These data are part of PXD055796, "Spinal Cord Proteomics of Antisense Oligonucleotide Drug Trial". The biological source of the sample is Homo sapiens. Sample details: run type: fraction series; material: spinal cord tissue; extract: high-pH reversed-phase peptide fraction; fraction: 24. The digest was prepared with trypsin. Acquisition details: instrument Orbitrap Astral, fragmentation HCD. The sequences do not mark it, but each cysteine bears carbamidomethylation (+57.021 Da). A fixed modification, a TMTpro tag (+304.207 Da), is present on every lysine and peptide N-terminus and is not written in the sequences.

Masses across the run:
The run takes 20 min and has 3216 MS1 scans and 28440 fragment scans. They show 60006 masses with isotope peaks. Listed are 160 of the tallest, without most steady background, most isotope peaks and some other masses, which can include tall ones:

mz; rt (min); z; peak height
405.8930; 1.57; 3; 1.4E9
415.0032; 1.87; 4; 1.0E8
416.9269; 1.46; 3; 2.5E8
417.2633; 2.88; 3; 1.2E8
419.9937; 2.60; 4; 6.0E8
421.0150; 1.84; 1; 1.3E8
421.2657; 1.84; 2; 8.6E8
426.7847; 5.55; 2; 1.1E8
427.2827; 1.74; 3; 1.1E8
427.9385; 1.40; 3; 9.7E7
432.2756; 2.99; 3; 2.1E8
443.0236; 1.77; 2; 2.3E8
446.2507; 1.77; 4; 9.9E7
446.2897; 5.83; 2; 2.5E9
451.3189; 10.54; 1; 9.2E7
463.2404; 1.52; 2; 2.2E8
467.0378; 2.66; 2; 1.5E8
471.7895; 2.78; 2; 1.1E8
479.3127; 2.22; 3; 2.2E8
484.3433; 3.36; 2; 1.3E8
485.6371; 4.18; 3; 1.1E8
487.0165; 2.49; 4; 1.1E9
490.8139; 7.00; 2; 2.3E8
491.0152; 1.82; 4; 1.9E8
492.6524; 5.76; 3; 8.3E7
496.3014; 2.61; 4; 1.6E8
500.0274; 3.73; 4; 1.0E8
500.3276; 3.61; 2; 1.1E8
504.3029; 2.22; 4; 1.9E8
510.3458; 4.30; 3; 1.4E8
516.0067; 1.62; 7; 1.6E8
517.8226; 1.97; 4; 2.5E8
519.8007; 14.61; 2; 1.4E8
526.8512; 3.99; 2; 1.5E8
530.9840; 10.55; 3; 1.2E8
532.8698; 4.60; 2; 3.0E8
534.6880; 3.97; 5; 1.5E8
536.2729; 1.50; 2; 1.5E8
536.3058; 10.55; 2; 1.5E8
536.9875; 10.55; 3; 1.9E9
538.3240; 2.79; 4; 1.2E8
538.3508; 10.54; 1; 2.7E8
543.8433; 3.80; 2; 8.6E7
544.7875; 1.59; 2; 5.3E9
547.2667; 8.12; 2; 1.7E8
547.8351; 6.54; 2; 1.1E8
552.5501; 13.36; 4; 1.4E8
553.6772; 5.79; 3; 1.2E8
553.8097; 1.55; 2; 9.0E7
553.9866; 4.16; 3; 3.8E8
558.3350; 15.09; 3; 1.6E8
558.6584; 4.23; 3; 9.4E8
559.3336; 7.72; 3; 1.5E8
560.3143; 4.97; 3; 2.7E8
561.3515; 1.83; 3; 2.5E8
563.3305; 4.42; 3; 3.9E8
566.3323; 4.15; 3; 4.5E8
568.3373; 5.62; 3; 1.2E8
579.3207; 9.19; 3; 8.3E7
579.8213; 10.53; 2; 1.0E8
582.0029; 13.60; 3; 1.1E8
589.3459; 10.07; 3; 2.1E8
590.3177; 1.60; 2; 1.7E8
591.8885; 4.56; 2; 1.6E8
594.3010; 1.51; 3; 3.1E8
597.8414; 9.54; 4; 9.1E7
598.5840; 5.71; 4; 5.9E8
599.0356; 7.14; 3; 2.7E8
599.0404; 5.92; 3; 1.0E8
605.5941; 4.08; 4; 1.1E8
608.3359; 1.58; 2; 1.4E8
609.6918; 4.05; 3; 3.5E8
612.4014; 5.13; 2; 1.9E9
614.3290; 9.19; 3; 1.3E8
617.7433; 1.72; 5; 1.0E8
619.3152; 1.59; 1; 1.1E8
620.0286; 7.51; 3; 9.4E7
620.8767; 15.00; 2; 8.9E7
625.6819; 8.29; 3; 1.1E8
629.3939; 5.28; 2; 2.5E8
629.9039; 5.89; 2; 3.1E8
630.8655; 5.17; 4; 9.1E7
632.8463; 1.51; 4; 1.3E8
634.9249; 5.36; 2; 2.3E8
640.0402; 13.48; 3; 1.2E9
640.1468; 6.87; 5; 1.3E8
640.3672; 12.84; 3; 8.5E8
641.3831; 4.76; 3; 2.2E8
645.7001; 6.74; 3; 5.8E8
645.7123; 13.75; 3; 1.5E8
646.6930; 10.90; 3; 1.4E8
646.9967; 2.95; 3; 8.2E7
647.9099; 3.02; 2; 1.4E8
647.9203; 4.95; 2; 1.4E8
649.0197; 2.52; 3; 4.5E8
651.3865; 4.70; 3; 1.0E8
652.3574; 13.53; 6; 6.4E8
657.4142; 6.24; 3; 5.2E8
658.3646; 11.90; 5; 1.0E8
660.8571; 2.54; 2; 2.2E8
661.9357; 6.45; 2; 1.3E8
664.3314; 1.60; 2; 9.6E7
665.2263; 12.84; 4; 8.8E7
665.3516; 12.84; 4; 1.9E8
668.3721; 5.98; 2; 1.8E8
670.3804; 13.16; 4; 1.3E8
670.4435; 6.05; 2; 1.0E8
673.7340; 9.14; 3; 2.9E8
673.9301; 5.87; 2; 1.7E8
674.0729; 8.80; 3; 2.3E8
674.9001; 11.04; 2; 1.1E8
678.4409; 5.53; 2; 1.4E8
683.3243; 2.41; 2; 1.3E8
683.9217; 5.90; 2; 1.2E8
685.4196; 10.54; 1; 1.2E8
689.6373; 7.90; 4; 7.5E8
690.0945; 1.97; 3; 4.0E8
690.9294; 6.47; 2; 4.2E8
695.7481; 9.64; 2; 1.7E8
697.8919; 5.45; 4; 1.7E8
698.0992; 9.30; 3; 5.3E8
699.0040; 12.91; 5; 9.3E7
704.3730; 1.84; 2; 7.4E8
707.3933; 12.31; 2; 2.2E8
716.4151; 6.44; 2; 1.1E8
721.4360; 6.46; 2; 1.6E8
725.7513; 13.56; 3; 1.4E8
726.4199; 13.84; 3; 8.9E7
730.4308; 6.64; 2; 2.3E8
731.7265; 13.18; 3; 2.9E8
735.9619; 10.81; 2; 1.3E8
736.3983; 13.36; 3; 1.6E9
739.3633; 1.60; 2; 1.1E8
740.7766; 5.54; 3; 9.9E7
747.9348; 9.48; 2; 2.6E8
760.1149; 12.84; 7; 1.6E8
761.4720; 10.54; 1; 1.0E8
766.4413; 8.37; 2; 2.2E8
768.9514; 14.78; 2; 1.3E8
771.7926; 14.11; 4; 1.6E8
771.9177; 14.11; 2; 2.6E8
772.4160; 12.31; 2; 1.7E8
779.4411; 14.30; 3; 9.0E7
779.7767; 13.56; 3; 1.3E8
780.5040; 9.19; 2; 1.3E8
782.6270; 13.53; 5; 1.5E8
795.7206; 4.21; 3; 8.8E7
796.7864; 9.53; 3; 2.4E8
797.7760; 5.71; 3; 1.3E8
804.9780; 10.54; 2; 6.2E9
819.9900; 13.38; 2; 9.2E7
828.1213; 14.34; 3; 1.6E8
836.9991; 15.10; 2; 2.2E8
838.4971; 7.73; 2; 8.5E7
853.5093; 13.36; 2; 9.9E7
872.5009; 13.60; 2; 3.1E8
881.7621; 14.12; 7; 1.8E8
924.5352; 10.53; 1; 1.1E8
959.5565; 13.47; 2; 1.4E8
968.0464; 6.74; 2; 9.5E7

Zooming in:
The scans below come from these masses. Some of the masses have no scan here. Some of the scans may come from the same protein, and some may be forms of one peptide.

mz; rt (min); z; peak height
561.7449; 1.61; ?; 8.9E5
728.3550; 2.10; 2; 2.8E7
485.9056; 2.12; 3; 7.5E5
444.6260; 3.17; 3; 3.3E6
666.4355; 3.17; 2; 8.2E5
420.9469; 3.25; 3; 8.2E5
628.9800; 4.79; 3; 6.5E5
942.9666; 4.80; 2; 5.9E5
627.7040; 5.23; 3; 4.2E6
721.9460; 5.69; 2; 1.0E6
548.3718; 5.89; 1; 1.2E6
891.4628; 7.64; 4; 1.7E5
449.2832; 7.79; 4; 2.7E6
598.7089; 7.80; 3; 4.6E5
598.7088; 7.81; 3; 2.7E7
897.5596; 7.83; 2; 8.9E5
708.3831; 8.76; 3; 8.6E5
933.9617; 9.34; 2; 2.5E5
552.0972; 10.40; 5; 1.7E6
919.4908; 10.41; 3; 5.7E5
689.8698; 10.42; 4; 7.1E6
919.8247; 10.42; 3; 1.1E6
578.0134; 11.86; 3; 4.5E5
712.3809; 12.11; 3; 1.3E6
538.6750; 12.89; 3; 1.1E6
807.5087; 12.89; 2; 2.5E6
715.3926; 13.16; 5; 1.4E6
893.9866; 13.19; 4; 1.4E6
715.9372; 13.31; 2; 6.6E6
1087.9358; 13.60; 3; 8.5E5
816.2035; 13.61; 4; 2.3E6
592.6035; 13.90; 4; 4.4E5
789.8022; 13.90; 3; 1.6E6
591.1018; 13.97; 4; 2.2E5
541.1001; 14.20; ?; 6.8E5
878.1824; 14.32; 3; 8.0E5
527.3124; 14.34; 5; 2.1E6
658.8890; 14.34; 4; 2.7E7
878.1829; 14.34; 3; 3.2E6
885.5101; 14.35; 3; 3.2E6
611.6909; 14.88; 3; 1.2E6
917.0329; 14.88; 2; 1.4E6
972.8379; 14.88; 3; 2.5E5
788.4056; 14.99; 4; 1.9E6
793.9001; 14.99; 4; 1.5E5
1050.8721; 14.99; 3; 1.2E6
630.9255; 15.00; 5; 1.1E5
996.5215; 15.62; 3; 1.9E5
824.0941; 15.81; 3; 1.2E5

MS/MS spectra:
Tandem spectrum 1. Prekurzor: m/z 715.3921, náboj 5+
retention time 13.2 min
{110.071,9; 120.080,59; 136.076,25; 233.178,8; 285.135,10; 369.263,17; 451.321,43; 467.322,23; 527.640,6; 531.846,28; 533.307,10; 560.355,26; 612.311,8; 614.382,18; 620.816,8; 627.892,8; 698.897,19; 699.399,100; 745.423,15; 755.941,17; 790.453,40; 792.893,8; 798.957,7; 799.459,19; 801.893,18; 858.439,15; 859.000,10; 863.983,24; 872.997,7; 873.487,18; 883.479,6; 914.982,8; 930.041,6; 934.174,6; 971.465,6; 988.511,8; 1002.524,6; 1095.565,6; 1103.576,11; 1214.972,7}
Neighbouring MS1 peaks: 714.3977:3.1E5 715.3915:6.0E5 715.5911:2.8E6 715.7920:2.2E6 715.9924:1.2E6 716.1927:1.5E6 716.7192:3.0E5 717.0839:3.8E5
ID: KPVEGYDISFLITNFHTEQMYK
P(correct): 99%
Other possibilities: n/a
Source protein: Actin-related protein 2/3 complex subunit 4 (ARPC4, P59998)
Identified fragments: 110.07 (immonium H), 120.08 (immonium F), 136.08 (immonium Y), 285.14 (FH internal), 369.26 (b1++), 451.32 (y1), 467.32 (b3++), 531.85 (b4++), 560.36 (b5++), 612.31 (y7-NH3++), 614.38 (y2), 620.82 (y7++), 699.40 (b7++), 745.42 (y3), 755.94 (b8++), 790.45 (b9-H2O++), 792.89 (y10-H2O++), 799.46 (b9++), 801.89 (y10++), 858.44 (y11++), 863.98 (b10-H2O++), 873.00 (b10++), 873.49 (y4), 914.98 (y12++), 988.51 (y13++), 1002.52 (y5), 1103.58 (y6)

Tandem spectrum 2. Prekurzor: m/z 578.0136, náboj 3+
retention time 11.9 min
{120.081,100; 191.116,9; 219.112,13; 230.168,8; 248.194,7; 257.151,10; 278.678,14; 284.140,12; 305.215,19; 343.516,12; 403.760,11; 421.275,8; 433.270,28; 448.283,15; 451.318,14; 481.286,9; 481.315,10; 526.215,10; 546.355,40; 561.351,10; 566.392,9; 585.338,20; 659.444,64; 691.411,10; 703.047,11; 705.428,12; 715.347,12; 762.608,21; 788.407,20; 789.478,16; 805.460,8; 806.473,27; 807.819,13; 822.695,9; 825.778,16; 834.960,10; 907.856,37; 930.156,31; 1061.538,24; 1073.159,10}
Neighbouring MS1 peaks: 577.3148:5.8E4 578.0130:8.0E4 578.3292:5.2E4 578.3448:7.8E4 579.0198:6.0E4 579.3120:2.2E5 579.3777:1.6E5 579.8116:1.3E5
ID: QLLFAEFQK
P(correct): 35%
Other possibilities: something unlisted (confidence 65%)
Source protein: Histone deacetylase 5 (HDAC5, Q9UQL6), if the peptide is right
Identified fragments: 120.08 (immonium F), 305.22 (cleaved tag), 433.27 (b1), 451.32 (y1), 546.36 (b2), 585.34 (y7-NH3++), 659.44 (b3), 789.48 (b4-NH3)

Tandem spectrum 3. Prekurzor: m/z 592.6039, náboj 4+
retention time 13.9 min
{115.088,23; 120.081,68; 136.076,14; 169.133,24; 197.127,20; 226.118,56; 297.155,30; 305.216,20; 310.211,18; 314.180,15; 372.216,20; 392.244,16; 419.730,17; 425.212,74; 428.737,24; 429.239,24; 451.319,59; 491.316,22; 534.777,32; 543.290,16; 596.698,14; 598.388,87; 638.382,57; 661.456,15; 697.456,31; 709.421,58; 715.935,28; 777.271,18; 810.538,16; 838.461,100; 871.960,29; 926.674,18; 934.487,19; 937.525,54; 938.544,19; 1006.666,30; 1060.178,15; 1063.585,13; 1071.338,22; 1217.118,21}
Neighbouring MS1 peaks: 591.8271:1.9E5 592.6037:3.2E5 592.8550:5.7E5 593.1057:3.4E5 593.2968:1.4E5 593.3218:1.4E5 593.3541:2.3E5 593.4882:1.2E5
ID: SVFAEVPQAQPVLVFK
P(correct): 99%
Other possibilities: n/a
Source protein: Aspartate aminotransferase, cytoplasmic (GOT1, P17174)
Identified fragments: 120.08 (immonium F), 169.13 (VP-CO internal), 197.13 (VP internal), 226.12 (PQ internal), 297.16 (PQA internal), 305.22 (cleaved tag), 310.21 (PVL internal), 392.24 (b1), 425.21 (PQAQ internal), 451.32 (y1), 491.32 (b2), 598.39 (y2), 638.38 (b3), 697.46 (y3), 709.42 (b4), 715.94 (y10++), 810.54 (y4), 838.46 (b5), 937.53 (b6), 1006.67 (y6)

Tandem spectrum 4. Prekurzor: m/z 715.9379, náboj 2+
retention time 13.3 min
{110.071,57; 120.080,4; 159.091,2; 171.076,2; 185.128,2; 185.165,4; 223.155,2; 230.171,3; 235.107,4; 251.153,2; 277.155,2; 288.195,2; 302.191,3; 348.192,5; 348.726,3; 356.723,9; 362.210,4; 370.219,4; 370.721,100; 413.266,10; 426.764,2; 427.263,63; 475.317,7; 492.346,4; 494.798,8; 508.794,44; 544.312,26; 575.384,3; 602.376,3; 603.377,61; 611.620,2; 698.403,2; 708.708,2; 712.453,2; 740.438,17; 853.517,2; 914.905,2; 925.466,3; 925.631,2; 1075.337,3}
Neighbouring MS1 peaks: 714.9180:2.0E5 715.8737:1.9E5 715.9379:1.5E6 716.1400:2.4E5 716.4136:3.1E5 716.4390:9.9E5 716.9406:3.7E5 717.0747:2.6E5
ID: GLQHLYALVL
P(correct): 98%
Other possibilities: n/a
Source protein: Biglycan (BGN, P21810)
Identified fragments: 110.07 (immonium H), 185.13 (AL internal), 235.11 (YA internal), 277.16 (LY internal), 348.19 (LYA internal), 427.26 (b5++), 475.32 (b2), 508.79 (b6++), 544.31 (b7++), 575.38 (a3), 603.38 (b3), 740.44 (b4), 853.52 (b5)

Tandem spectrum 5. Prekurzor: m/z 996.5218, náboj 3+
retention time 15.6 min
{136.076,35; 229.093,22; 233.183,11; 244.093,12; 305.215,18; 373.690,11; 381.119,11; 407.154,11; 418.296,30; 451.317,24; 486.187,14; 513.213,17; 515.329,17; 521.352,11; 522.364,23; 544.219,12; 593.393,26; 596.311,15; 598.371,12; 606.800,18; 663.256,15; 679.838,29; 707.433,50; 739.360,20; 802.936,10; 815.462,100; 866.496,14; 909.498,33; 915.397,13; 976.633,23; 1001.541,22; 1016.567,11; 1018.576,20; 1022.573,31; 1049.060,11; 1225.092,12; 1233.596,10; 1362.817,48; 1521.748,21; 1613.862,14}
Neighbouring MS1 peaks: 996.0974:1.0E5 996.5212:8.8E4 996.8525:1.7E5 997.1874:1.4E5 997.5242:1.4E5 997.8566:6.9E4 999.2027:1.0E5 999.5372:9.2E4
ID: ALYYWNNEYIMSLISDNAAK
P(correct): 90%
Other possibilities: n/a
Source protein: Serine/threonine-protein phosphatase 2A 56 kDa regulatory subunit gamma isoform (PPP2R5C, Q13362)
Identified fragments: 136.08 (immonium Y), 229.09 (NN internal), 244.09 (NE internal), 305.22 (cleaved tag), 407.15 (NEY internal), 451.32 (y1), 513.21 (YYW internal), 522.36 (y2), 544.22 (WNNE internal), 593.39 (y3), 707.43 (y4), 815.46 (b4), 909.50 (y6), 1001.54 (b5), 1022.57 (y7), 1521.75 (b9)

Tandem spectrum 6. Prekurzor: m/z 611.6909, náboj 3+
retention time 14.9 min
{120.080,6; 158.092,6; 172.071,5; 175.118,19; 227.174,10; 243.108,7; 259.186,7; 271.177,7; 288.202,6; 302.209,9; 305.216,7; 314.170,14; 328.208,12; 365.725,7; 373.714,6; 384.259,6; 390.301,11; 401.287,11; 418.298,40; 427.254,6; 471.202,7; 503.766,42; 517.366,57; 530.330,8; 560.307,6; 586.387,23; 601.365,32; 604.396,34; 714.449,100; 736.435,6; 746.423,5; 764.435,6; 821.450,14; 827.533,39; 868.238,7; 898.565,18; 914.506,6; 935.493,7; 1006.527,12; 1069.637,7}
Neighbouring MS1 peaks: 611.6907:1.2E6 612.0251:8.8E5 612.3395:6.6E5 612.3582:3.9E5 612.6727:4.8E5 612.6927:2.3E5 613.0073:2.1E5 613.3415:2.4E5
ID: IVSCGNAIIAELLR
P(correct): 99%
Other possibilities: n/a
Source protein: WASH complex subunit 5 (WASHC5, Q12768)
Identified fragments: 158.09 (y1-NH3), 172.07 (GN internal), 175.12 (y1), 227.17 (II internal), 243.11 (GNA internal), 271.18 (y2-NH3), 288.20 (y2), 305.22 (cleaved tag), 314.17 (IAE internal), 384.26 (y3-NH3), 390.30 (a1), 401.29 (y3), 418.30 (b1), 427.25 (IIAE internal), 517.37 (b2), 530.33 (y4), 586.39 (b3-H2O), 601.37 (y5), 604.40 (b3), 714.45 (y6), 736.44 (a4), 746.42 (b4-H2O), 764.44 (b4), 821.45 (b5), 827.53 (y7), 898.57 (y8), 935.49 (b6), 1006.53 (b7), 1069.64 (y10)

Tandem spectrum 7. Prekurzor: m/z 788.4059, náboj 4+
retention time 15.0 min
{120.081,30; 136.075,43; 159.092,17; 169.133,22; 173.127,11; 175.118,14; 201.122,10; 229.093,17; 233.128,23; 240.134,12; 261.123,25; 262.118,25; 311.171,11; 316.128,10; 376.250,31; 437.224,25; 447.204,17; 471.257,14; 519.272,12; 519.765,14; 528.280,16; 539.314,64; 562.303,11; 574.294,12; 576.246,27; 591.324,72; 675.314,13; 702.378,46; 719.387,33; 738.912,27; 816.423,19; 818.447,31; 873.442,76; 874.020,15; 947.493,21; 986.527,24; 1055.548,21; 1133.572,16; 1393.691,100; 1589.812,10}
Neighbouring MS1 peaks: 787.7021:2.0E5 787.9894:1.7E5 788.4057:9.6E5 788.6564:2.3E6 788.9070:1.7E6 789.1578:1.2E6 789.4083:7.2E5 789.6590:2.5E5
ID: AYYNGISLFNNPVPYWEVQPATFR
P(correct): 99%
Other possibilities: n/a
Source protein: Biglycan (BGN, P21810)
Identified fragments: 120.08 (immonium F), 136.08 (immonium Y), 159.09 (immonium W), 173.13 (IS-CO internal), 175.12 (y1), 201.12 (IS internal), 229.09 (NN internal), 233.13 (PY-CO internal), 261.12 (PY internal), 262.12 (FN internal), 311.17 (NPV internal), 316.13 (WE internal), 376.25 (b1), 447.20 (PYW internal), 539.31 (b2), 574.29 (y5-NH3), 576.25 (PYWE internal), 591.32 (y5), 675.31 (PYWEV internal), 702.38 (b3), 719.39 (y6), 816.42 (b4), 818.45 (y7), 873.44 (b5), 947.49 (y8), 986.53 (b6), 1055.55 (b7-H2O), 1133.57 (y9), 1393.69 (y11), 1589.81 (y13)

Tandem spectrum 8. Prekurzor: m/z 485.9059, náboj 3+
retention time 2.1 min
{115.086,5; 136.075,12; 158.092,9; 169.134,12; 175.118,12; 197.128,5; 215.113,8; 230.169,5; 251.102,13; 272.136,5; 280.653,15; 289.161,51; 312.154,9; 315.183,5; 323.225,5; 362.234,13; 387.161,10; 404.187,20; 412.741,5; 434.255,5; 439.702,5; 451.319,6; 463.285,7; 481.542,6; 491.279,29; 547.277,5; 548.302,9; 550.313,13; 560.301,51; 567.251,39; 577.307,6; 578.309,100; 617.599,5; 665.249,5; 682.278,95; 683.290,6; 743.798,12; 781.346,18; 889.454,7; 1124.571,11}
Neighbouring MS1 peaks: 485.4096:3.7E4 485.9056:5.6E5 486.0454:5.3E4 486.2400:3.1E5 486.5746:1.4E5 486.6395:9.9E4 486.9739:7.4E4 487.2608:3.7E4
ID: GESPVDYDGGR
P(correct): 99%
Other possibilities: n/a
Source protein: Protein disulfide-isomerase A6 (PDIA6, Q15084)
Identified fragments: 136.08 (immonium Y), 158.09 (y1-NH3), 169.13 (PV-CO internal), 175.12 (y1), 197.13 (PV internal), 215.11 (y2-NH3), 272.14 (y3-NH3), 289.16 (y3), 312.15 (PVD internal), 362.23 (b1), 387.16 (y4-NH3), 404.19 (y4), 439.70 (y8++), 463.29 (a2), 491.28 (b2), 550.31 (a3), 560.30 (b3-H2O), 567.25 (y5), 578.31 (b3), 665.25 (y6-NH3), 682.28 (y6), 781.35 (y7), 889.45 (b6)

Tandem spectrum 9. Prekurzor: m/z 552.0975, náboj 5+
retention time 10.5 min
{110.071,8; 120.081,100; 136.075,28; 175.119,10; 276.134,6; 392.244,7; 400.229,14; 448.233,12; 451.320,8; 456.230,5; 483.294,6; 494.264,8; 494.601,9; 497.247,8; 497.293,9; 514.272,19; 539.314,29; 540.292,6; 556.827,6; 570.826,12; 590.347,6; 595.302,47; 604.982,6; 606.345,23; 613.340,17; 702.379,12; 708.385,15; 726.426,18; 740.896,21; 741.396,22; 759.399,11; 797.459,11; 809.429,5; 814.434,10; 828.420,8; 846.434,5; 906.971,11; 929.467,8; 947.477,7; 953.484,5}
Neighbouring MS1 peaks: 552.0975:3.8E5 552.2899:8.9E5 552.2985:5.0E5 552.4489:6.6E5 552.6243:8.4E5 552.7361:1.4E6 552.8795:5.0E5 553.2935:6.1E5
ID: HLISTHFAPGDFQGFALVNPQR
P(correct): 99%
Other possibilities: n/a
Source protein: Basement membrane-specific heparan sulfate proteoglycan core protein (HSPG2, P98160)
Identified fragments: 110.07 (immonium H), 120.08 (immonium F), 175.12 (y1), 276.13 (FQ internal), 400.23 (y3), 494.26 (b11+++), 494.60 (b11+++ iso1), 497.25 (y4-NH3), 497.29 (b6++), 514.27 (y4), 570.83 (b7++), 604.98 (b14+++), 606.35 (b8++), 613.34 (y5), 726.43 (y6), 740.90 (b11++), 741.40 (b11++ iso1), 797.46 (y7), 814.43 (b12++), 906.97 (b14++)

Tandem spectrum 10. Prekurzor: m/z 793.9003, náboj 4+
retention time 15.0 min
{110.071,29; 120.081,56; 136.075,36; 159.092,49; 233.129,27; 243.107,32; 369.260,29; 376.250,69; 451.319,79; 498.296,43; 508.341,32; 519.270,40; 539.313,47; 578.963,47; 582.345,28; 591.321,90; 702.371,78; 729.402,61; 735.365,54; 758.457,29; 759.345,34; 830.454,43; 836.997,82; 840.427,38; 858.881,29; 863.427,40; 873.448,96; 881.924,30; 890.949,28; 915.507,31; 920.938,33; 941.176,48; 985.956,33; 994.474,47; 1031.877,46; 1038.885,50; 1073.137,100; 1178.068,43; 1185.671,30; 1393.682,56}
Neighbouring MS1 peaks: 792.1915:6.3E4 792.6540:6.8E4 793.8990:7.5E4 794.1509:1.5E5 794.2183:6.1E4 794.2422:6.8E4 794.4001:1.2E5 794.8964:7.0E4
ID: AYYNGISLFNNPVPYWEVQPATFR, carrying a sodium ion in place of a proton (+21.982 Da) at an undetermined site
P(correct): 40%
Other possibilities: something unlisted (confidence 60%)
Source protein: Biglycan (BGN, P21810), if the peptide is right
Identified fragments: 120.08 (immonium F), 136.08 (immonium Y), 159.09 (immonium W), 376.25 (b1), 539.31 (b2), 591.32 (y5), 702.37 (b3), 863.43 (y14++), 873.45 (b5)

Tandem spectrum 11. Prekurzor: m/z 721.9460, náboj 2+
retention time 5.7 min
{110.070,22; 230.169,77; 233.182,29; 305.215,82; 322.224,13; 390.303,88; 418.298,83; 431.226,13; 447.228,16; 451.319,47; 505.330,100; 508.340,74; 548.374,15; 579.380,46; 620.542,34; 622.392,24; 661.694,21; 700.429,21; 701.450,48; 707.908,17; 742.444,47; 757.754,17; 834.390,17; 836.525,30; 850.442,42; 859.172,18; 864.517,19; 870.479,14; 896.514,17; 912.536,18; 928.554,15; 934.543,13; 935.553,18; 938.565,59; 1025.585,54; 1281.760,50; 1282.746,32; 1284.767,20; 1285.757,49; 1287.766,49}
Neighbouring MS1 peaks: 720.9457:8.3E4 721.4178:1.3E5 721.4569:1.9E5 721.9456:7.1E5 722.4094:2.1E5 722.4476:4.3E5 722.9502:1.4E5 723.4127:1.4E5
ID: LSPVYAGK
P(correct): 99%
Other possibilities: n/a
Source protein: von Willebrand factor (VWF, P04275)
Identified fragments: 305.22 (cleaved tag), 390.30 (a1), 418.30 (b1), 431.23 (PVYA internal), 451.32 (y1), 505.33 (b2), 508.34 (y2), 579.38 (y3), 701.45 (b4), 742.44 (y4), 836.53 (a5), 864.52 (b5), 935.55 (b6), 938.57 (y6), 1025.59 (y7)

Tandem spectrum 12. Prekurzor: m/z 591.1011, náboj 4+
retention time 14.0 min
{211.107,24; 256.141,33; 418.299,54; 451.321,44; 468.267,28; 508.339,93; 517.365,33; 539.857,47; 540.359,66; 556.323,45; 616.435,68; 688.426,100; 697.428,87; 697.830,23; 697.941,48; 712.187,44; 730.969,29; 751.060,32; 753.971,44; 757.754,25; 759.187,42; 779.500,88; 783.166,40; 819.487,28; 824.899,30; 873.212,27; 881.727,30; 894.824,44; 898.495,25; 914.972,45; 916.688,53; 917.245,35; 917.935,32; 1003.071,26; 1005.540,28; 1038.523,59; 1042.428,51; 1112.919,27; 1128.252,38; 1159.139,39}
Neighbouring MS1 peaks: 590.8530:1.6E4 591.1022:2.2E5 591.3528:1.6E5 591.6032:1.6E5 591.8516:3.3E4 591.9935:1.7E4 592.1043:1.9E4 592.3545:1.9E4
ID: LIDKLDSLMSEGK
P(correct): 99%
Other possibilities: n/a
Source protein: Dedicator of cytokinesis protein 4 (DOCK4, Q8N1I0)
Identified fragments: 418.30 (b1), 451.32 (y1), 508.34 (y2), 539.86 (b4++), 688.43 (b7-H2O++), 697.43 (b7++), 753.97 (b8++), 819.49 (b9++)

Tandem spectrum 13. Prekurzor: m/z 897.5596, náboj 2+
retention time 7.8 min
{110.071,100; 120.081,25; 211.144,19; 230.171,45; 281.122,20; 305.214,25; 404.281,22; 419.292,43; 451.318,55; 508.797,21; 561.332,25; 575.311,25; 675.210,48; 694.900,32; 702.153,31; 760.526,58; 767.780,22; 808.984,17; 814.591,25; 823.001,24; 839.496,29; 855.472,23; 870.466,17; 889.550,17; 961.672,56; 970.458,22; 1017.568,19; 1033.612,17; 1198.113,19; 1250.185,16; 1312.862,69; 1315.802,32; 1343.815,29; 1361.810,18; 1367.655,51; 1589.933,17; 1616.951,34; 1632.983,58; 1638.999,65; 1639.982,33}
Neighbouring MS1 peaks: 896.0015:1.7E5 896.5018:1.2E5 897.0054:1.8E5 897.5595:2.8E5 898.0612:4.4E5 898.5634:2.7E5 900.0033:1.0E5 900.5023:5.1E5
ID: REFPTVPLVK
P(correct): 60%
Other possibilities: something unlisted (confidence 40%)
Source protein: UTP--glucose-1-phosphate uridylyltransferase (UGP2, Q16851), if the peptide is right
Identified fragments: 120.08 (immonium F), 305.21 (cleaved tag), 451.32 (y1), 508.80 (b6-H2O++), 760.53 (y4), 1017.57 (b6-NH3), 1315.80 (y9-H2O), 1343.82 (b9)

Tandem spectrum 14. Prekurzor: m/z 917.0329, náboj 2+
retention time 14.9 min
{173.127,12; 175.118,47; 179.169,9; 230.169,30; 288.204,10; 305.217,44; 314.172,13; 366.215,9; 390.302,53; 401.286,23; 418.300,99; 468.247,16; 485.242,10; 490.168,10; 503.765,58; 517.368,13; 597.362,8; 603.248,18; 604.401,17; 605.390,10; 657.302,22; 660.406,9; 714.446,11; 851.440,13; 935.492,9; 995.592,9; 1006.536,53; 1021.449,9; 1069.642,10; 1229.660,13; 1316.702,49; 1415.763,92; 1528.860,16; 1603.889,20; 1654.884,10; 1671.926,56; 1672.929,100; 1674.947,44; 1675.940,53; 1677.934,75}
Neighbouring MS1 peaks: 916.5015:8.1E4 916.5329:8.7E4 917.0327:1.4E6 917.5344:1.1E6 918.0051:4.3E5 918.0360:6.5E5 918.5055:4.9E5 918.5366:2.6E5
The same neutral mass as scan 6, at another charge and at about the same time. Recurring here: scan 6's b3, b6, b7, y1, y2, y3, y6 and y10.
ID: IVSCGNAIIAELLR
P(correct): 99%
Other possibilities: n/a
Source protein: WASH complex subunit 5 (WASHC5, Q12768)
Identified fragments: 175.12 (y1), 288.20 (y2), 305.22 (cleaved tag), 314.17 (IAE internal), 390.30 (a1), 401.29 (y3), 418.30 (b1), 517.37 (b2), 604.40 (b3), 714.45 (y6), 935.49 (b6), 995.59 (y9-NH3), 1006.54 (b7), 1069.64 (y10), 1229.66 (y11), 1316.70 (y12), 1415.76 (y13), 1528.86 (b12-NH3)

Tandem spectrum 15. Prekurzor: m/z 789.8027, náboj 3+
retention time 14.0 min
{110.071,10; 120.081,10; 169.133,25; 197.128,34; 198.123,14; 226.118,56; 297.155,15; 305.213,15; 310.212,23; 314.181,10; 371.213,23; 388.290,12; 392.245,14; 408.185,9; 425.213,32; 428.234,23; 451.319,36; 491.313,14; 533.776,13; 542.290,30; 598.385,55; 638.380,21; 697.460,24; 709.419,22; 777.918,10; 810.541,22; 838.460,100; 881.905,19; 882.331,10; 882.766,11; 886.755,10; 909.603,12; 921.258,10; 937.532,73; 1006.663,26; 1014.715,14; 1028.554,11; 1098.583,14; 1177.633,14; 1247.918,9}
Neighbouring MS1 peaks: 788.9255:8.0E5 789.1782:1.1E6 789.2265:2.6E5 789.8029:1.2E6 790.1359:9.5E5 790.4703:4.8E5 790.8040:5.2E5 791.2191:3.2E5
Same neutral mass as scan 3, in a different charge state and at about the same time. Shared peaks include scan 3's b4, b5, b6, y1, y2, y3, y4 and y6.
ID: SVFAEVPQAQPVLVFK
P(correct): 99%
Other possibilities: n/a
Source protein: Aspartate aminotransferase, cytoplasmic (GOT1, P17174)
Identified fragments: 120.08 (immonium F), 169.13 (VP-CO internal), 197.13 (VP internal), 198.12 (PQ-CO internal), 226.12 (PQ internal), 297.16 (PQA internal), 305.21 (cleaved tag), 310.21 (PVL internal), 392.25 (b1), 425.21 (PQAQ internal), 451.32 (y1), 491.31 (b2), 598.39 (y2), 638.38 (b3), 697.46 (y3), 709.42 (b4), 810.54 (y4), 838.46 (b5), 909.60 (y5), 937.53 (b6), 1006.66 (y6)

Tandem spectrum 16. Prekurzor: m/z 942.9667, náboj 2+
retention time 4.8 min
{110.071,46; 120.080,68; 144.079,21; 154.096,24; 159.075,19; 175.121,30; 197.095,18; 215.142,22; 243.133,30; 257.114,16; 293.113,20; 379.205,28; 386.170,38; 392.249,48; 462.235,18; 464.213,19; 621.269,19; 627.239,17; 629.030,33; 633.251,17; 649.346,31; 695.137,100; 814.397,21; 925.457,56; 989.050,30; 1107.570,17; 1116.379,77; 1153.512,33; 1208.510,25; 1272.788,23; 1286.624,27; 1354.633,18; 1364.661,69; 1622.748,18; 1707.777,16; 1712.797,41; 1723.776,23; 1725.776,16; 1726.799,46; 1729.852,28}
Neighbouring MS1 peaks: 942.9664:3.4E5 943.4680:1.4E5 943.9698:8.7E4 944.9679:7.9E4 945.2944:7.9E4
ID: SEQEFQEQLESAR
P(correct): 99%
Other possibilities: n/a
Source protein: Methylcrotonoyl-CoA carboxylase subunit alpha, mitochondrial (MCCC1, Q96RQ3)
Identified fragments: 120.08 (immonium F), 175.12 (y1), 386.17 (QEQ internal), 392.25 (b1), 462.24 (y4), 649.35 (b3), 814.40 (y7-H2O), 925.46 (b5), 1107.57 (y9), 1364.66 (y11), 1622.75 (b11-NH3)

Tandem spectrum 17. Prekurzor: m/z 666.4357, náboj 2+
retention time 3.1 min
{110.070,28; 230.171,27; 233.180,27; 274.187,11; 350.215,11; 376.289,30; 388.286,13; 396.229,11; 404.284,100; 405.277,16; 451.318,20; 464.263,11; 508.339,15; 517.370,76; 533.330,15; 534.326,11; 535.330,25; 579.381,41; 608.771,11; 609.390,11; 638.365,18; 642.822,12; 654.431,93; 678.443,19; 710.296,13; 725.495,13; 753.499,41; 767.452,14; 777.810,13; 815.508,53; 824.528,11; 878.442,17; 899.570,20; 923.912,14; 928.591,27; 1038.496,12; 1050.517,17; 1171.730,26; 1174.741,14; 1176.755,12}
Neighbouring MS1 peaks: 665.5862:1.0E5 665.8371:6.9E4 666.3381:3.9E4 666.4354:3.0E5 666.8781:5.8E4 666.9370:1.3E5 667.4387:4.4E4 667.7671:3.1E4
ID: VIHVAGK
P(correct): 99%
Other possibilities: n/a
Source protein: Ataxin-10 (ATXN10, Q9UBB4)
Identified fragments: 110.07 (immonium H), 376.29 (a1), 404.28 (b1), 451.32 (y1), 508.34 (y2), 517.37 (b2), 579.38 (y3), 654.43 (b3), 678.44 (y4), 753.50 (b4), 815.51 (y5), 824.53 (b5), 928.59 (y6)

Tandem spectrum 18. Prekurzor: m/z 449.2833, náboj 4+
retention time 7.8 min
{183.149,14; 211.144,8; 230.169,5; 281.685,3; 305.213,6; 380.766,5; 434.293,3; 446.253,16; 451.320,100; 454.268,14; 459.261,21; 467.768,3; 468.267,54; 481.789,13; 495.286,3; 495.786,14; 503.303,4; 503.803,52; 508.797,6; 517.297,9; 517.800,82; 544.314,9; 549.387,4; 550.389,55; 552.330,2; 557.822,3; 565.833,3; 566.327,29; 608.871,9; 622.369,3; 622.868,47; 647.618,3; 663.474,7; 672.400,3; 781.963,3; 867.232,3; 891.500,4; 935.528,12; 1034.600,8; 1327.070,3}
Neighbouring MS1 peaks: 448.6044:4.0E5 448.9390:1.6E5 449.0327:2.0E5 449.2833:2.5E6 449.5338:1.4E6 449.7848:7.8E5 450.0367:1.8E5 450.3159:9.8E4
ID: REFPTVPLVK
P(correct): 99%
Other possibilities: n/a
Source protein: UTP--glucose-1-phosphate uridylyltransferase (UGP2, Q16851)
Identified fragments: 183.15 (PL-CO internal), 211.14 (PL internal), 305.21 (cleaved tag), 380.77 (y4++), 434.29 (y1-NH3), 451.32 (y1), 459.26 (b5-H2O++), 468.27 (b5++), 508.80 (b6-H2O++), 517.80 (b6++), 550.39 (y2), 566.33 (b7++), 622.87 (b8++), 663.47 (y3), 672.40 (b9++), 935.53 (b5), 1034.60 (b6)

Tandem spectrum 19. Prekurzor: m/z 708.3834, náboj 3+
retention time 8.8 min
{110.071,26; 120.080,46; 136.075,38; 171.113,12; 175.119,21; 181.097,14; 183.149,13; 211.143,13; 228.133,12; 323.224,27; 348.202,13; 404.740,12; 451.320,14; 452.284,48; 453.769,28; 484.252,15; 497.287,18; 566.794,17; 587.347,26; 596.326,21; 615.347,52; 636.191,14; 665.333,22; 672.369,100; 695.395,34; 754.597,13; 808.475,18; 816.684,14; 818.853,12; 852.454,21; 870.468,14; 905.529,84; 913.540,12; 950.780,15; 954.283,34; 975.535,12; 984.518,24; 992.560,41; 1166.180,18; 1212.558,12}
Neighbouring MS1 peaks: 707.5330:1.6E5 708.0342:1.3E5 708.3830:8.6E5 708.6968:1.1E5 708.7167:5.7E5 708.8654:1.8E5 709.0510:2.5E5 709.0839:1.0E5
ID: FYGPTNFSPIVNHVAR
P(correct): 99%
Other possibilities: n/a
Source protein: Copine-2 (CPNE2, Q96FN4)
Identified fragments: 110.07 (immonium H), 120.08 (immonium F), 136.08 (immonium Y), 171.11 (VA internal), 175.12 (y1), 183.15 (PI-CO internal), 211.14 (PI internal), 348.20 (y6++), 404.74 (y7++), 452.28 (b1), 587.35 (a2), 596.33 (y5), 615.35 (b2), 672.37 (b3), 695.40 (y6), 808.48 (y7), 852.45 (b5-H2O), 870.47 (b5), 905.53 (y8), 975.54 (y9-NH3), 984.52 (b6), 992.56 (y9)

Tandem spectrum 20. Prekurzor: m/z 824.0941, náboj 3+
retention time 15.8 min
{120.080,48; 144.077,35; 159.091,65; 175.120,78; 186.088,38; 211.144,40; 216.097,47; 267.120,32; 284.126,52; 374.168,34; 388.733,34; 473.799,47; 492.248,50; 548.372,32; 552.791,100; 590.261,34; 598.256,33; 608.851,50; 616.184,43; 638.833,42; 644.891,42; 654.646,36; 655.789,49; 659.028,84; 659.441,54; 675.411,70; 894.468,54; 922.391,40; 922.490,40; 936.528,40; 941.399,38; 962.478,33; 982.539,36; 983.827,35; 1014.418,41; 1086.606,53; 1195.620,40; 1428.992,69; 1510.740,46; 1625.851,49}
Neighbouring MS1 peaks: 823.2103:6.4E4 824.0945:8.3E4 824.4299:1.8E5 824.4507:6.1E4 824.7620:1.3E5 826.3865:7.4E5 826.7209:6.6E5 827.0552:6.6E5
ID: AWITNAWEASAAVVFASTDR
P(correct): 60%
Other possibilities: something unlisted (confidence 40%)
Source protein: Short-chain specific acyl-CoA dehydrogenase, mitochondrial (ACADS, P16219), if the peptide is right
Identified fragments: 120.08 (immonium F), 159.09 (immonium W), 175.12 (y1), 374.17 (y3-NH3), 675.41 (b3), 894.47 (y8)

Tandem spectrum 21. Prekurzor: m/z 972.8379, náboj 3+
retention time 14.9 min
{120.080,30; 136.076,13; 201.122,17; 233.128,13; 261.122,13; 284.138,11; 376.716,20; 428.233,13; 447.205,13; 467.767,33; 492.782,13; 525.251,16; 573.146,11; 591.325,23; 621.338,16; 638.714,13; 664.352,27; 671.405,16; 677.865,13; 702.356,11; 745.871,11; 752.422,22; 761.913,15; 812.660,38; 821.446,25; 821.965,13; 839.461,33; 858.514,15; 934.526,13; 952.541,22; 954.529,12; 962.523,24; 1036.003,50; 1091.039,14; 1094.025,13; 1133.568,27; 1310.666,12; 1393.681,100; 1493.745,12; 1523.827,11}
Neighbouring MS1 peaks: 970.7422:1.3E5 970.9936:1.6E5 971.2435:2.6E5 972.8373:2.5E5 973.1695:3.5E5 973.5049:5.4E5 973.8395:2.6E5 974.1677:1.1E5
Compared with scan 7, the neutral mass is about 234.10 Da lighter. Recurring here: that scan's y5, y9 and y11. Shifted by that mass: that scan's b6 to 752.42 (b4 here).
ID: YNGISLFNNPVPYWEVQPATFR
P(correct): 90%
Other possibilities: n/a
Source protein: Biglycan (BGN, P21810)
Identified fragments: 120.08 (immonium F), 136.08 (immonium Y), 201.12 (IS internal), 233.13 (PY-CO internal), 261.12 (PY internal), 447.21 (PYW internal), 591.33 (y5), 621.34 (b3-H2O), 702.36 (y6-NH3), 752.42 (b4), 821.45 (b5-H2O), 839.46 (b5), 934.53 (b6-H2O), 952.54 (b6), 1133.57 (y9), 1310.67 (b9-NH3), 1393.68 (y11), 1523.83 (b11)

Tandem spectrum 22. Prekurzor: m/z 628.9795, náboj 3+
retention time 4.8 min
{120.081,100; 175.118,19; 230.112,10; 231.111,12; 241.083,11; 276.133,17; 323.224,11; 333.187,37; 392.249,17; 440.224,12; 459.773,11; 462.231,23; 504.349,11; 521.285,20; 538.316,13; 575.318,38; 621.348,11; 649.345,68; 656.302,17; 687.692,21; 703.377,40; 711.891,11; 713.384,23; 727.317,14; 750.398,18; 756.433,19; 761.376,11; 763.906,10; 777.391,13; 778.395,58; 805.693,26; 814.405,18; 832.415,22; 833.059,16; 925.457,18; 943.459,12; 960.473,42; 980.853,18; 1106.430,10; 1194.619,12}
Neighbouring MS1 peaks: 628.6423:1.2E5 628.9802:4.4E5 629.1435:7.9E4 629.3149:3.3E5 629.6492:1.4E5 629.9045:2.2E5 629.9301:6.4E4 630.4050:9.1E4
Same neutral mass as scan 16, at another charge and at about the same time. Recurring here: that scan's b1, b3, b5, y1 and y4.
ID: SEQEFQEQLESAR
P(correct): 99%
Other possibilities: n/a
Source protein: Methylcrotonoyl-CoA carboxylase subunit alpha, mitochondrial (MCCC1, Q96RQ3)
Identified fragments: 120.08 (immonium F), 175.12 (y1), 276.13 (FQ internal), 333.19 (y3), 392.25 (b1), 462.23 (y4), 521.29 (b2), 575.32 (y5), 621.35 (a3), 649.35 (b3), 703.38 (y6), 750.40 (a4), 761.38 (b4-NH3), 778.40 (b4), 814.41 (y7-H2O), 832.42 (y7), 925.46 (b5), 943.46 (y8-NH3), 960.47 (y8)

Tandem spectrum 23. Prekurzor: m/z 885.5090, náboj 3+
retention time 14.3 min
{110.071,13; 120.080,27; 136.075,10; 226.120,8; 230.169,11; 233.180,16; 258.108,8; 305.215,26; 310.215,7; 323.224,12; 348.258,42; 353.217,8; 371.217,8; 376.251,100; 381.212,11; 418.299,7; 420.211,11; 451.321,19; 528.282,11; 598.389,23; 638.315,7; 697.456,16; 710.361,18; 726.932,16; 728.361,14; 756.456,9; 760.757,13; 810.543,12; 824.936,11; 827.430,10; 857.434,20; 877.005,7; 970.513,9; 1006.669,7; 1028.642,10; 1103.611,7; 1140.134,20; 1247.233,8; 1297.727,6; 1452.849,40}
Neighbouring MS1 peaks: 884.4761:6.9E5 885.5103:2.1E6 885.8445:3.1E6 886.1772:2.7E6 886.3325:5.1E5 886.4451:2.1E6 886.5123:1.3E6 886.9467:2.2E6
ID: unknown

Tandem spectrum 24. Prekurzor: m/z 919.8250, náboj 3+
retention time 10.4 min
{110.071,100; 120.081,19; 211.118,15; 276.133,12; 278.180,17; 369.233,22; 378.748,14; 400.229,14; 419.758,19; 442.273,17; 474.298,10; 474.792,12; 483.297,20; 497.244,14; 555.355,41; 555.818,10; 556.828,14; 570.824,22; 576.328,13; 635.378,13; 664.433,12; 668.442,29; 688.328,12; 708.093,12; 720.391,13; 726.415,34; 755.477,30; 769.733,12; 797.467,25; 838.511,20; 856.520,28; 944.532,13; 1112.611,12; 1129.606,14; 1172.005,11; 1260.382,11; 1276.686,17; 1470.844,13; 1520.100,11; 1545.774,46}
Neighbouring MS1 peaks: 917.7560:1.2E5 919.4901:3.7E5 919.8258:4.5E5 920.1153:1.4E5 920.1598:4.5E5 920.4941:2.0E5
ID: HLISTHFAPGDFQGFALVNPQR as its M+1 isotope
P(correct): 99%
Other possibilities: n/a
Source protein: Basement membrane-specific heparan sulfate proteoglycan core protein (HSPG2, P98160)
Identified fragments: 110.07 (immonium H), 120.08 (immonium F), 276.13 (FQ internal), 278.18 (b2++), 369.23 (b4-H2O++), 400.23 (y3), 419.76 (b5-H2O++), 442.27 (b1), 497.24 (y4-NH3), 555.36 (b2), 570.82 (b7++), 668.44 (b3), 726.42 (y6), 755.48 (b4), 797.47 (y7), 838.51 (b5-H2O), 856.52 (b5), 944.53 (y8), 1129.61 (y10), 1276.69 (y11), 1545.77 (y14)

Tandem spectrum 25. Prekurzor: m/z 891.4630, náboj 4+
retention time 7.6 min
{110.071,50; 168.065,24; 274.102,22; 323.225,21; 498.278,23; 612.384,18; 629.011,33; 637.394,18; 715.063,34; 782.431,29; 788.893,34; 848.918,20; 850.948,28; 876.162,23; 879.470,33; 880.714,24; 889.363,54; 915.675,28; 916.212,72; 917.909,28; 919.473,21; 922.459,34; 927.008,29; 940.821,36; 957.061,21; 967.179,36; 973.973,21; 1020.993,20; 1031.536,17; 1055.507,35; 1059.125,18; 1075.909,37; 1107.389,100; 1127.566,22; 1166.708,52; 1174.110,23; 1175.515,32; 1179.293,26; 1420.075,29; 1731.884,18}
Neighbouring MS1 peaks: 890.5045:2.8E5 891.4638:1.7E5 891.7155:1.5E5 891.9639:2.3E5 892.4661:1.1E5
ID: no confident match

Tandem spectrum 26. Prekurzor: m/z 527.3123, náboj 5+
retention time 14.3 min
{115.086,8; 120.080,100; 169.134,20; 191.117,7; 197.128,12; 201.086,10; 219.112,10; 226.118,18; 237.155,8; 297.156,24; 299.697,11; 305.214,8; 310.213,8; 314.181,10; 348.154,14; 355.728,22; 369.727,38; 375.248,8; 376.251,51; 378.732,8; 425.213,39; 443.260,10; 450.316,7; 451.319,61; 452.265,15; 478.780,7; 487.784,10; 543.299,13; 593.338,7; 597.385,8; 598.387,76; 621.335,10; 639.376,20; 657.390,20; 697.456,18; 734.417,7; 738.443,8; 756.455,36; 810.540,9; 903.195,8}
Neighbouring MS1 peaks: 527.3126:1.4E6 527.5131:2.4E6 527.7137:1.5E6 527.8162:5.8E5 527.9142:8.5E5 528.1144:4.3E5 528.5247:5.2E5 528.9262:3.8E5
Relative to scan 3, the neutral mass is about 265.14 Da heavier. The peaks in common include scan 3's y1, y2, y3 and y4. Shifted by that mass: scan 3's b1 to 657.39 (b4 here), b2 to 756.46 (b5 here).
ID: APPSVFAEVPQAQPVLVFK
P(correct): 90%
Other possibilities: n/a
Source protein: Aspartate aminotransferase, cytoplasmic (GOT1, P17174)
Identified fragments: 120.08 (immonium F), 169.13 (VP-CO internal), 191.12 (FA-CO internal), 197.13 (VP internal), 201.09 (AE internal), 219.11 (FA internal), 226.12 (PQ internal), 297.16 (PQA internal), 299.70 (y2++), 305.21 (cleaved tag), 310.21 (PVL internal), 348.15 (FAE internal), 376.25 (b1), 425.21 (PQAQ internal), 451.32 (y1), 452.27 (y18^5), 598.39 (y2), 621.34 (PQAQPV internal), 639.38 (b4-H2O), 657.39 (b4), 697.46 (y3), 738.44 (b5-H2O), 756.46 (b5), 810.54 (y4)

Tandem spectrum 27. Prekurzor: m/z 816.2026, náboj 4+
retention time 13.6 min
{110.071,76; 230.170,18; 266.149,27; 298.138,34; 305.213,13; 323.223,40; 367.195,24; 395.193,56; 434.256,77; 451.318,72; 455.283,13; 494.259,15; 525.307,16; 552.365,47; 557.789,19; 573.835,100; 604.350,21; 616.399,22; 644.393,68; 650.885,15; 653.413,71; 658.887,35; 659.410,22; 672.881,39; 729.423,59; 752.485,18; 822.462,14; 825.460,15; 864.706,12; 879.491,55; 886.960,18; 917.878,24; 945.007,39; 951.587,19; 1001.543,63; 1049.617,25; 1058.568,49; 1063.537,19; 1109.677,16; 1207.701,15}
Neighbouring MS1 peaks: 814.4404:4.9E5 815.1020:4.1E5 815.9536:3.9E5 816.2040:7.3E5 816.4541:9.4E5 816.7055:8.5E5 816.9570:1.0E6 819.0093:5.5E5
ID: EPLPPIQQHIWNMLNPPAEVTTK
P(correct): 99%
Other possibilities: n/a
Source protein: X-ray repair cross-complementing protein 5 (XRCC5, P13010)
Identified fragments: 110.07 (immonium H), 266.15 (PPA internal), 298.14 (PAE internal), 305.21 (cleaved tag), 395.19 (PPAE internal), 434.26 (b1), 451.32 (y1), 494.26 (PPAEV internal), 525.31 (y7++), 552.37 (y2), 573.84 (y8++), 616.40 (a3), 644.39 (b3), 653.41 (y3), 672.88 (b9++), 729.42 (b10++), 752.49 (y4), 822.46 (b11++), 879.49 (b12++), 945.01 (b13++), 951.59 (b6), 1001.54 (b14++), 1049.62 (y7), 1058.57 (b15++), 1207.70 (b8)

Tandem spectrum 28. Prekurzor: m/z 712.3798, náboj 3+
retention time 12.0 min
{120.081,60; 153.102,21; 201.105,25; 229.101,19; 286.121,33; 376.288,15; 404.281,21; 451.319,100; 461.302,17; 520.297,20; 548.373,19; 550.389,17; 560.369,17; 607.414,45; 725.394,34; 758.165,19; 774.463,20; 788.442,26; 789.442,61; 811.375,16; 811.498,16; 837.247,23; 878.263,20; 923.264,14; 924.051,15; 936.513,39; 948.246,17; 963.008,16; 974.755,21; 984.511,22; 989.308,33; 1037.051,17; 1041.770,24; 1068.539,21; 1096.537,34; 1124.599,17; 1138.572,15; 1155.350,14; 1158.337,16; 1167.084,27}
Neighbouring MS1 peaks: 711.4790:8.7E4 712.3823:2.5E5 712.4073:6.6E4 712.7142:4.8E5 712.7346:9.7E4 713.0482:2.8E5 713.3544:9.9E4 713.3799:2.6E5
ID: VGVNDFCPMGFGVK
P(correct): 99%
Other possibilities: n/a
Source protein: Biglycan (BGN, P21810)
Identified fragments: 120.08 (immonium F), 201.11 (PM-CO internal), 229.10 (PM internal), 286.12 (PMG internal), 376.29 (a1), 404.28 (b1), 451.32 (y1), 461.30 (b2), 520.30 (y7++), 550.39 (y2), 560.37 (b3), 607.41 (y3), 789.44 (b5), 811.50 (y5), 936.51 (b6), 1068.54 (a7), 1096.54 (b7)

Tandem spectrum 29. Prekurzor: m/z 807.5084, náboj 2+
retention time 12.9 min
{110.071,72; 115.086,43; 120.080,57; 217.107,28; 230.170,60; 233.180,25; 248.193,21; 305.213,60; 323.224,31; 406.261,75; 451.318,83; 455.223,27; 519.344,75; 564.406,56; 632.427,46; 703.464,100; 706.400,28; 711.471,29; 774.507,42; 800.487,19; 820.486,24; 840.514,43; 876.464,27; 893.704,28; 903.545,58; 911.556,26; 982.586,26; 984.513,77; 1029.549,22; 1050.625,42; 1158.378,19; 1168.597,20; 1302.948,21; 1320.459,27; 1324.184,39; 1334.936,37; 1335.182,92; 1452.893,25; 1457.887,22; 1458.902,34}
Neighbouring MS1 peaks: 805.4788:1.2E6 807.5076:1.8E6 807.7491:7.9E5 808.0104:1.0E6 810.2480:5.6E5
ID: TLLAAEFLK
P(correct): 99%
Other possibilities: n/a
Source protein: T-complex protein 1 subunit eta (CCT7, Q99832)
Identified fragments: 120.08 (immonium F), 305.21 (cleaved tag), 406.26 (b1), 451.32 (y1), 519.34 (b2), 564.41 (y2), 632.43 (b3), 703.46 (b4), 711.47 (y3), 774.51 (b5), 840.51 (y4), 903.55 (b6), 911.56 (y5), 982.59 (y6), 1050.63 (b7)

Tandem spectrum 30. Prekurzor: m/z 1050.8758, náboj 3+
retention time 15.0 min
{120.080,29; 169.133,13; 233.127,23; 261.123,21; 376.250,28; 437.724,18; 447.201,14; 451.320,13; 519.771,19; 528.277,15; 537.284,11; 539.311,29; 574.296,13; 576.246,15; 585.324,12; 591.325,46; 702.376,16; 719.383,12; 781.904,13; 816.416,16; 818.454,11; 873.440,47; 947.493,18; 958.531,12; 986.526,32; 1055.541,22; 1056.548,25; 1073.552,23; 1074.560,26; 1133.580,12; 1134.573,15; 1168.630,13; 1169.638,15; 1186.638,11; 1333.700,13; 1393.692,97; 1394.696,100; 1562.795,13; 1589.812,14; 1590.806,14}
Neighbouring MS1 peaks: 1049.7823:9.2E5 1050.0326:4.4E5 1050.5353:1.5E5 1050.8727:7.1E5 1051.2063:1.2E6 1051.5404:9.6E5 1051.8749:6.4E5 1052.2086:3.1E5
The same neutral mass as scan 7, in a different charge state and at about the same time. Shared peaks include that scan's b6, y5, y6, y7, y8, y9, y11 and y13.
ID: AYYNGISLFNNPVPYWEVQPATFR
P(correct): 99%
Other possibilities: n/a
Source protein: Biglycan (BGN, P21810)
Identified fragments: 120.08 (immonium F), 233.13 (PY-CO internal), 261.12 (PY internal), 376.25 (b1), 447.20 (PYW internal), 539.31 (b2), 574.30 (y5-NH3), 576.25 (PYWE internal), 591.33 (y5), 702.38 (b3), 719.38 (y6), 816.42 (b4), 818.45 (y7), 873.44 (b5), 947.49 (y8), 958.53 (a6), 986.53 (b6), 1055.54 (b7-H2O), 1056.55 (b7-H2O iso1), 1073.55 (b7), 1074.56 (b7 iso1), 1133.58 (y9), 1134.57 (y9 iso1), 1168.63 (b8-H2O), 1169.64 (b8-H2O iso1), 1186.64 (b8), 1333.70 (b9), 1393.69 (y11), 1394.70 (y11 iso1), 1589.81 (y13), 1590.81 (y13 iso1)

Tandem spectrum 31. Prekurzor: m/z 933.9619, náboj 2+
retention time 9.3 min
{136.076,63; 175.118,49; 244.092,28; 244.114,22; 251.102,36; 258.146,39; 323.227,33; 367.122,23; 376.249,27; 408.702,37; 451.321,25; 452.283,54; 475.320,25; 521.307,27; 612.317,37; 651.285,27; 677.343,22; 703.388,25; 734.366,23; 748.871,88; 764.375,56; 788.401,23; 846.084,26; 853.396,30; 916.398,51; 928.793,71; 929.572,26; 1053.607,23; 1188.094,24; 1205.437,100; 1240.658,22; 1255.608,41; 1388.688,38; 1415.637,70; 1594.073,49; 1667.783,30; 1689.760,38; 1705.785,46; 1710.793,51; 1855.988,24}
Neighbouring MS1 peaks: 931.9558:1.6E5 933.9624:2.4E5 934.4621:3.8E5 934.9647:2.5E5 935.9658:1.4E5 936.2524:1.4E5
ID: FCFGITSVCQSTR
P(correct): 75%
Other possibilities: something unlisted (confidence 25%)
Source protein: Basement membrane-specific heparan sulfate proteoglycan core protein (HSPG2, P98160), if the peptide is right
Identified fragments: 175.12 (y1), 452.28 (b1), 612.32 (b2), 651.29 (y5), 1255.61 (y11), 1415.64 (y12)

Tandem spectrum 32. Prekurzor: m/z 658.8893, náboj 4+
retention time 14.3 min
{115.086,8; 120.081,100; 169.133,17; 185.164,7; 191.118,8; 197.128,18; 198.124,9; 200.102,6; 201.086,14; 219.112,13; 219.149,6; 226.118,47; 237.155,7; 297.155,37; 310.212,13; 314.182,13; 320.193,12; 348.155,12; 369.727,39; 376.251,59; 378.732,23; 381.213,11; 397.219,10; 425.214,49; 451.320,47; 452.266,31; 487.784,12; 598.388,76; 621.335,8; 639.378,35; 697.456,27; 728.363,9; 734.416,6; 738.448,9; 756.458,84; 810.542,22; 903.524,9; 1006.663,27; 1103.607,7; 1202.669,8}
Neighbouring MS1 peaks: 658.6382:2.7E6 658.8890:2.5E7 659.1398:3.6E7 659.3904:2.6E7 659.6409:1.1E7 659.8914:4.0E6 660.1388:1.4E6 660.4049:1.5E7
The same neutral mass as scan 26, in a different charge state and at about the same time. Recurring here: scan 26's b1, b5, y1, y2, y3 and y4.
ID: APPSVFAEVPQAQPVLVFK
P(correct): 99%
Other possibilities: n/a
Source protein: Aspartate aminotransferase, cytoplasmic (GOT1, P17174)
Identified fragments: 120.08 (immonium F), 169.13 (VP-CO internal), 191.12 (FA-CO internal), 197.13 (VP internal), 198.12 (PQ-CO internal), 200.10 (QA internal), 201.09 (AE internal), 219.11 (FA internal), 226.12 (PQ internal), 297.16 (PQA internal), 310.21 (PVL internal), 348.16 (FAE internal), 376.25 (b1), 381.21 (PPSV internal), 425.21 (PQAQ internal), 451.32 (y1), 598.39 (y2), 621.34 (PQAQPV internal), 639.38 (b4-H2O), 697.46 (y3), 738.45 (b5-H2O), 756.46 (b5), 810.54 (y4), 903.52 (b6), 1006.66 (y6), 1103.61 (b8), 1202.67 (b9)

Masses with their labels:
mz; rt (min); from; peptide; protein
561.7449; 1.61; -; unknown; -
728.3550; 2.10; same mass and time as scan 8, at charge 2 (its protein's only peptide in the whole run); GESPVDYDGGR; PDIA6 (rests on one peptide)
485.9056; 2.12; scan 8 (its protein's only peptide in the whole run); GESPVDYDGGR; PDIA6 (rests on one peptide)
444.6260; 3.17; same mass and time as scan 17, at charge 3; VIHVAGK; ATXN10
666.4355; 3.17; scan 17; VIHVAGK; ATXN10
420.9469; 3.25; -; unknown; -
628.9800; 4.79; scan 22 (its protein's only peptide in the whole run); SEQEFQEQLESAR; MCCC1 (rests on one peptide)
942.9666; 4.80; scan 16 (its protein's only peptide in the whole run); SEQEFQEQLESAR; MCCC1 (rests on one peptide)
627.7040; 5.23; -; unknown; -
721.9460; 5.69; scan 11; LSPVYAGK; VWF
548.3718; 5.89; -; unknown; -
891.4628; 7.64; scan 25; unknown; -
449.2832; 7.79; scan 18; REFPTVPLVK; UGP2
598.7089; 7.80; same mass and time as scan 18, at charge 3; REFPTVPLVK; UGP2
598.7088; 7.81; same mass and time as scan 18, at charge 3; REFPTVPLVK; UGP2
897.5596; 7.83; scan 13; REFPTVPLVK (uncertain); UGP2, if the peptide is right
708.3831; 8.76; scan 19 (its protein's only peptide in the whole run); FYGPTNFSPIVNHVAR; CPNE2 (rests on one peptide)
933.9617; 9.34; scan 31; FCFGITSVCQSTR (uncertain); HSPG2, if the peptide is right
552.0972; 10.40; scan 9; HLISTHFAPGDFQGFALVNPQR; HSPG2
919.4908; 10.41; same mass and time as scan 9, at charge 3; HLISTHFAPGDFQGFALVNPQR; HSPG2
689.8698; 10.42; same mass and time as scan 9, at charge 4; HLISTHFAPGDFQGFALVNPQR; HSPG2
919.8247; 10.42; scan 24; HLISTHFAPGDFQGFALVNPQR as its M+1 isotope; HSPG2
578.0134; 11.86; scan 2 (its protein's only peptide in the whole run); QLLFAEFQK (only a guess); HDAC5, if the peptide is right (rests on one peptide)
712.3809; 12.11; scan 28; VGVNDFCPMGFGVK; BGN
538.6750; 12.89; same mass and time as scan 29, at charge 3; TLLAAEFLK; CCT7
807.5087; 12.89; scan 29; TLLAAEFLK; CCT7
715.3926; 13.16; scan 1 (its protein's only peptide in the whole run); KPVEGYDISFLITNFHTEQMYK; ARPC4 (rests on one peptide)
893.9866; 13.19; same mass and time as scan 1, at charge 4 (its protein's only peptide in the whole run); KPVEGYDISFLITNFHTEQMYK; ARPC4 (rests on one peptide)
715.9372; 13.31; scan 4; GLQHLYALVL; BGN
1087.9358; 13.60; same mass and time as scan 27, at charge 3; EPLPPIQQHIWNMLNPPAEVTTK; XRCC5
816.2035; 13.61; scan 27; EPLPPIQQHIWNMLNPPAEVTTK; XRCC5
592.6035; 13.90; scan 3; SVFAEVPQAQPVLVFK; GOT1
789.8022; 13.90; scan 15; SVFAEVPQAQPVLVFK; GOT1
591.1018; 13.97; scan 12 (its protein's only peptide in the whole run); LIDKLDSLMSEGK; DOCK4 (rests on one peptide)
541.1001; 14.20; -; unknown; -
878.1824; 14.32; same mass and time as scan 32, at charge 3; APPSVFAEVPQAQPVLVFK; GOT1
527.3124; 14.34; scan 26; APPSVFAEVPQAQPVLVFK; GOT1
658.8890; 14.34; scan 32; APPSVFAEVPQAQPVLVFK; GOT1
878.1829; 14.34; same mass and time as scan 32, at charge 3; APPSVFAEVPQAQPVLVFK; GOT1
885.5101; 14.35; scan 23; unknown; -
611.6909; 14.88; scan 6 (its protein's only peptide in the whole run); IVSCGNAIIAELLR; WASHC5 (rests on one peptide)
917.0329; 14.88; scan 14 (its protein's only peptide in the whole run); IVSCGNAIIAELLR; WASHC5 (rests on one peptide)
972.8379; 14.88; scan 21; YNGISLFNNPVPYWEVQPATFR; BGN
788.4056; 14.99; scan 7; AYYNGISLFNNPVPYWEVQPATFR; BGN
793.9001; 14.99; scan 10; AYYNGISLFNNPVPYWEVQPATFR plus a sodium ion in place of a proton (+21.982 Da), site not determined (only a guess); BGN, if the peptide is right
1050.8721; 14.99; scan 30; AYYNGISLFNNPVPYWEVQPATFR; BGN
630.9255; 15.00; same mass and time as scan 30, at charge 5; AYYNGISLFNNPVPYWEVQPATFR; BGN
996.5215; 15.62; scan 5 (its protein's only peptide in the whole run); ALYYWNNEYIMSLISDNAAK; PPP2R5C (rests on one peptide)
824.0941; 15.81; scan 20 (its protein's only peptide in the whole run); AWITNAWEASAAVVFASTDR (uncertain); ACADS, if the peptide is right (rests on one peptide)

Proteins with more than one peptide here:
- Scans 3, 15, 26 and 32: 2 peptides of Aspartate aminotransferase, cytoplasmic (GOT1, P17174). These scans cover residues 2-20 of its 413 residues.
- Scans 4, 7, 21, 28 and 30: 4 peptides of Biglycan (BGN, P21810). These scans cover residues 112-121, 315-328 and 330-353 of its 368 residues. Scan 10 may belong here too.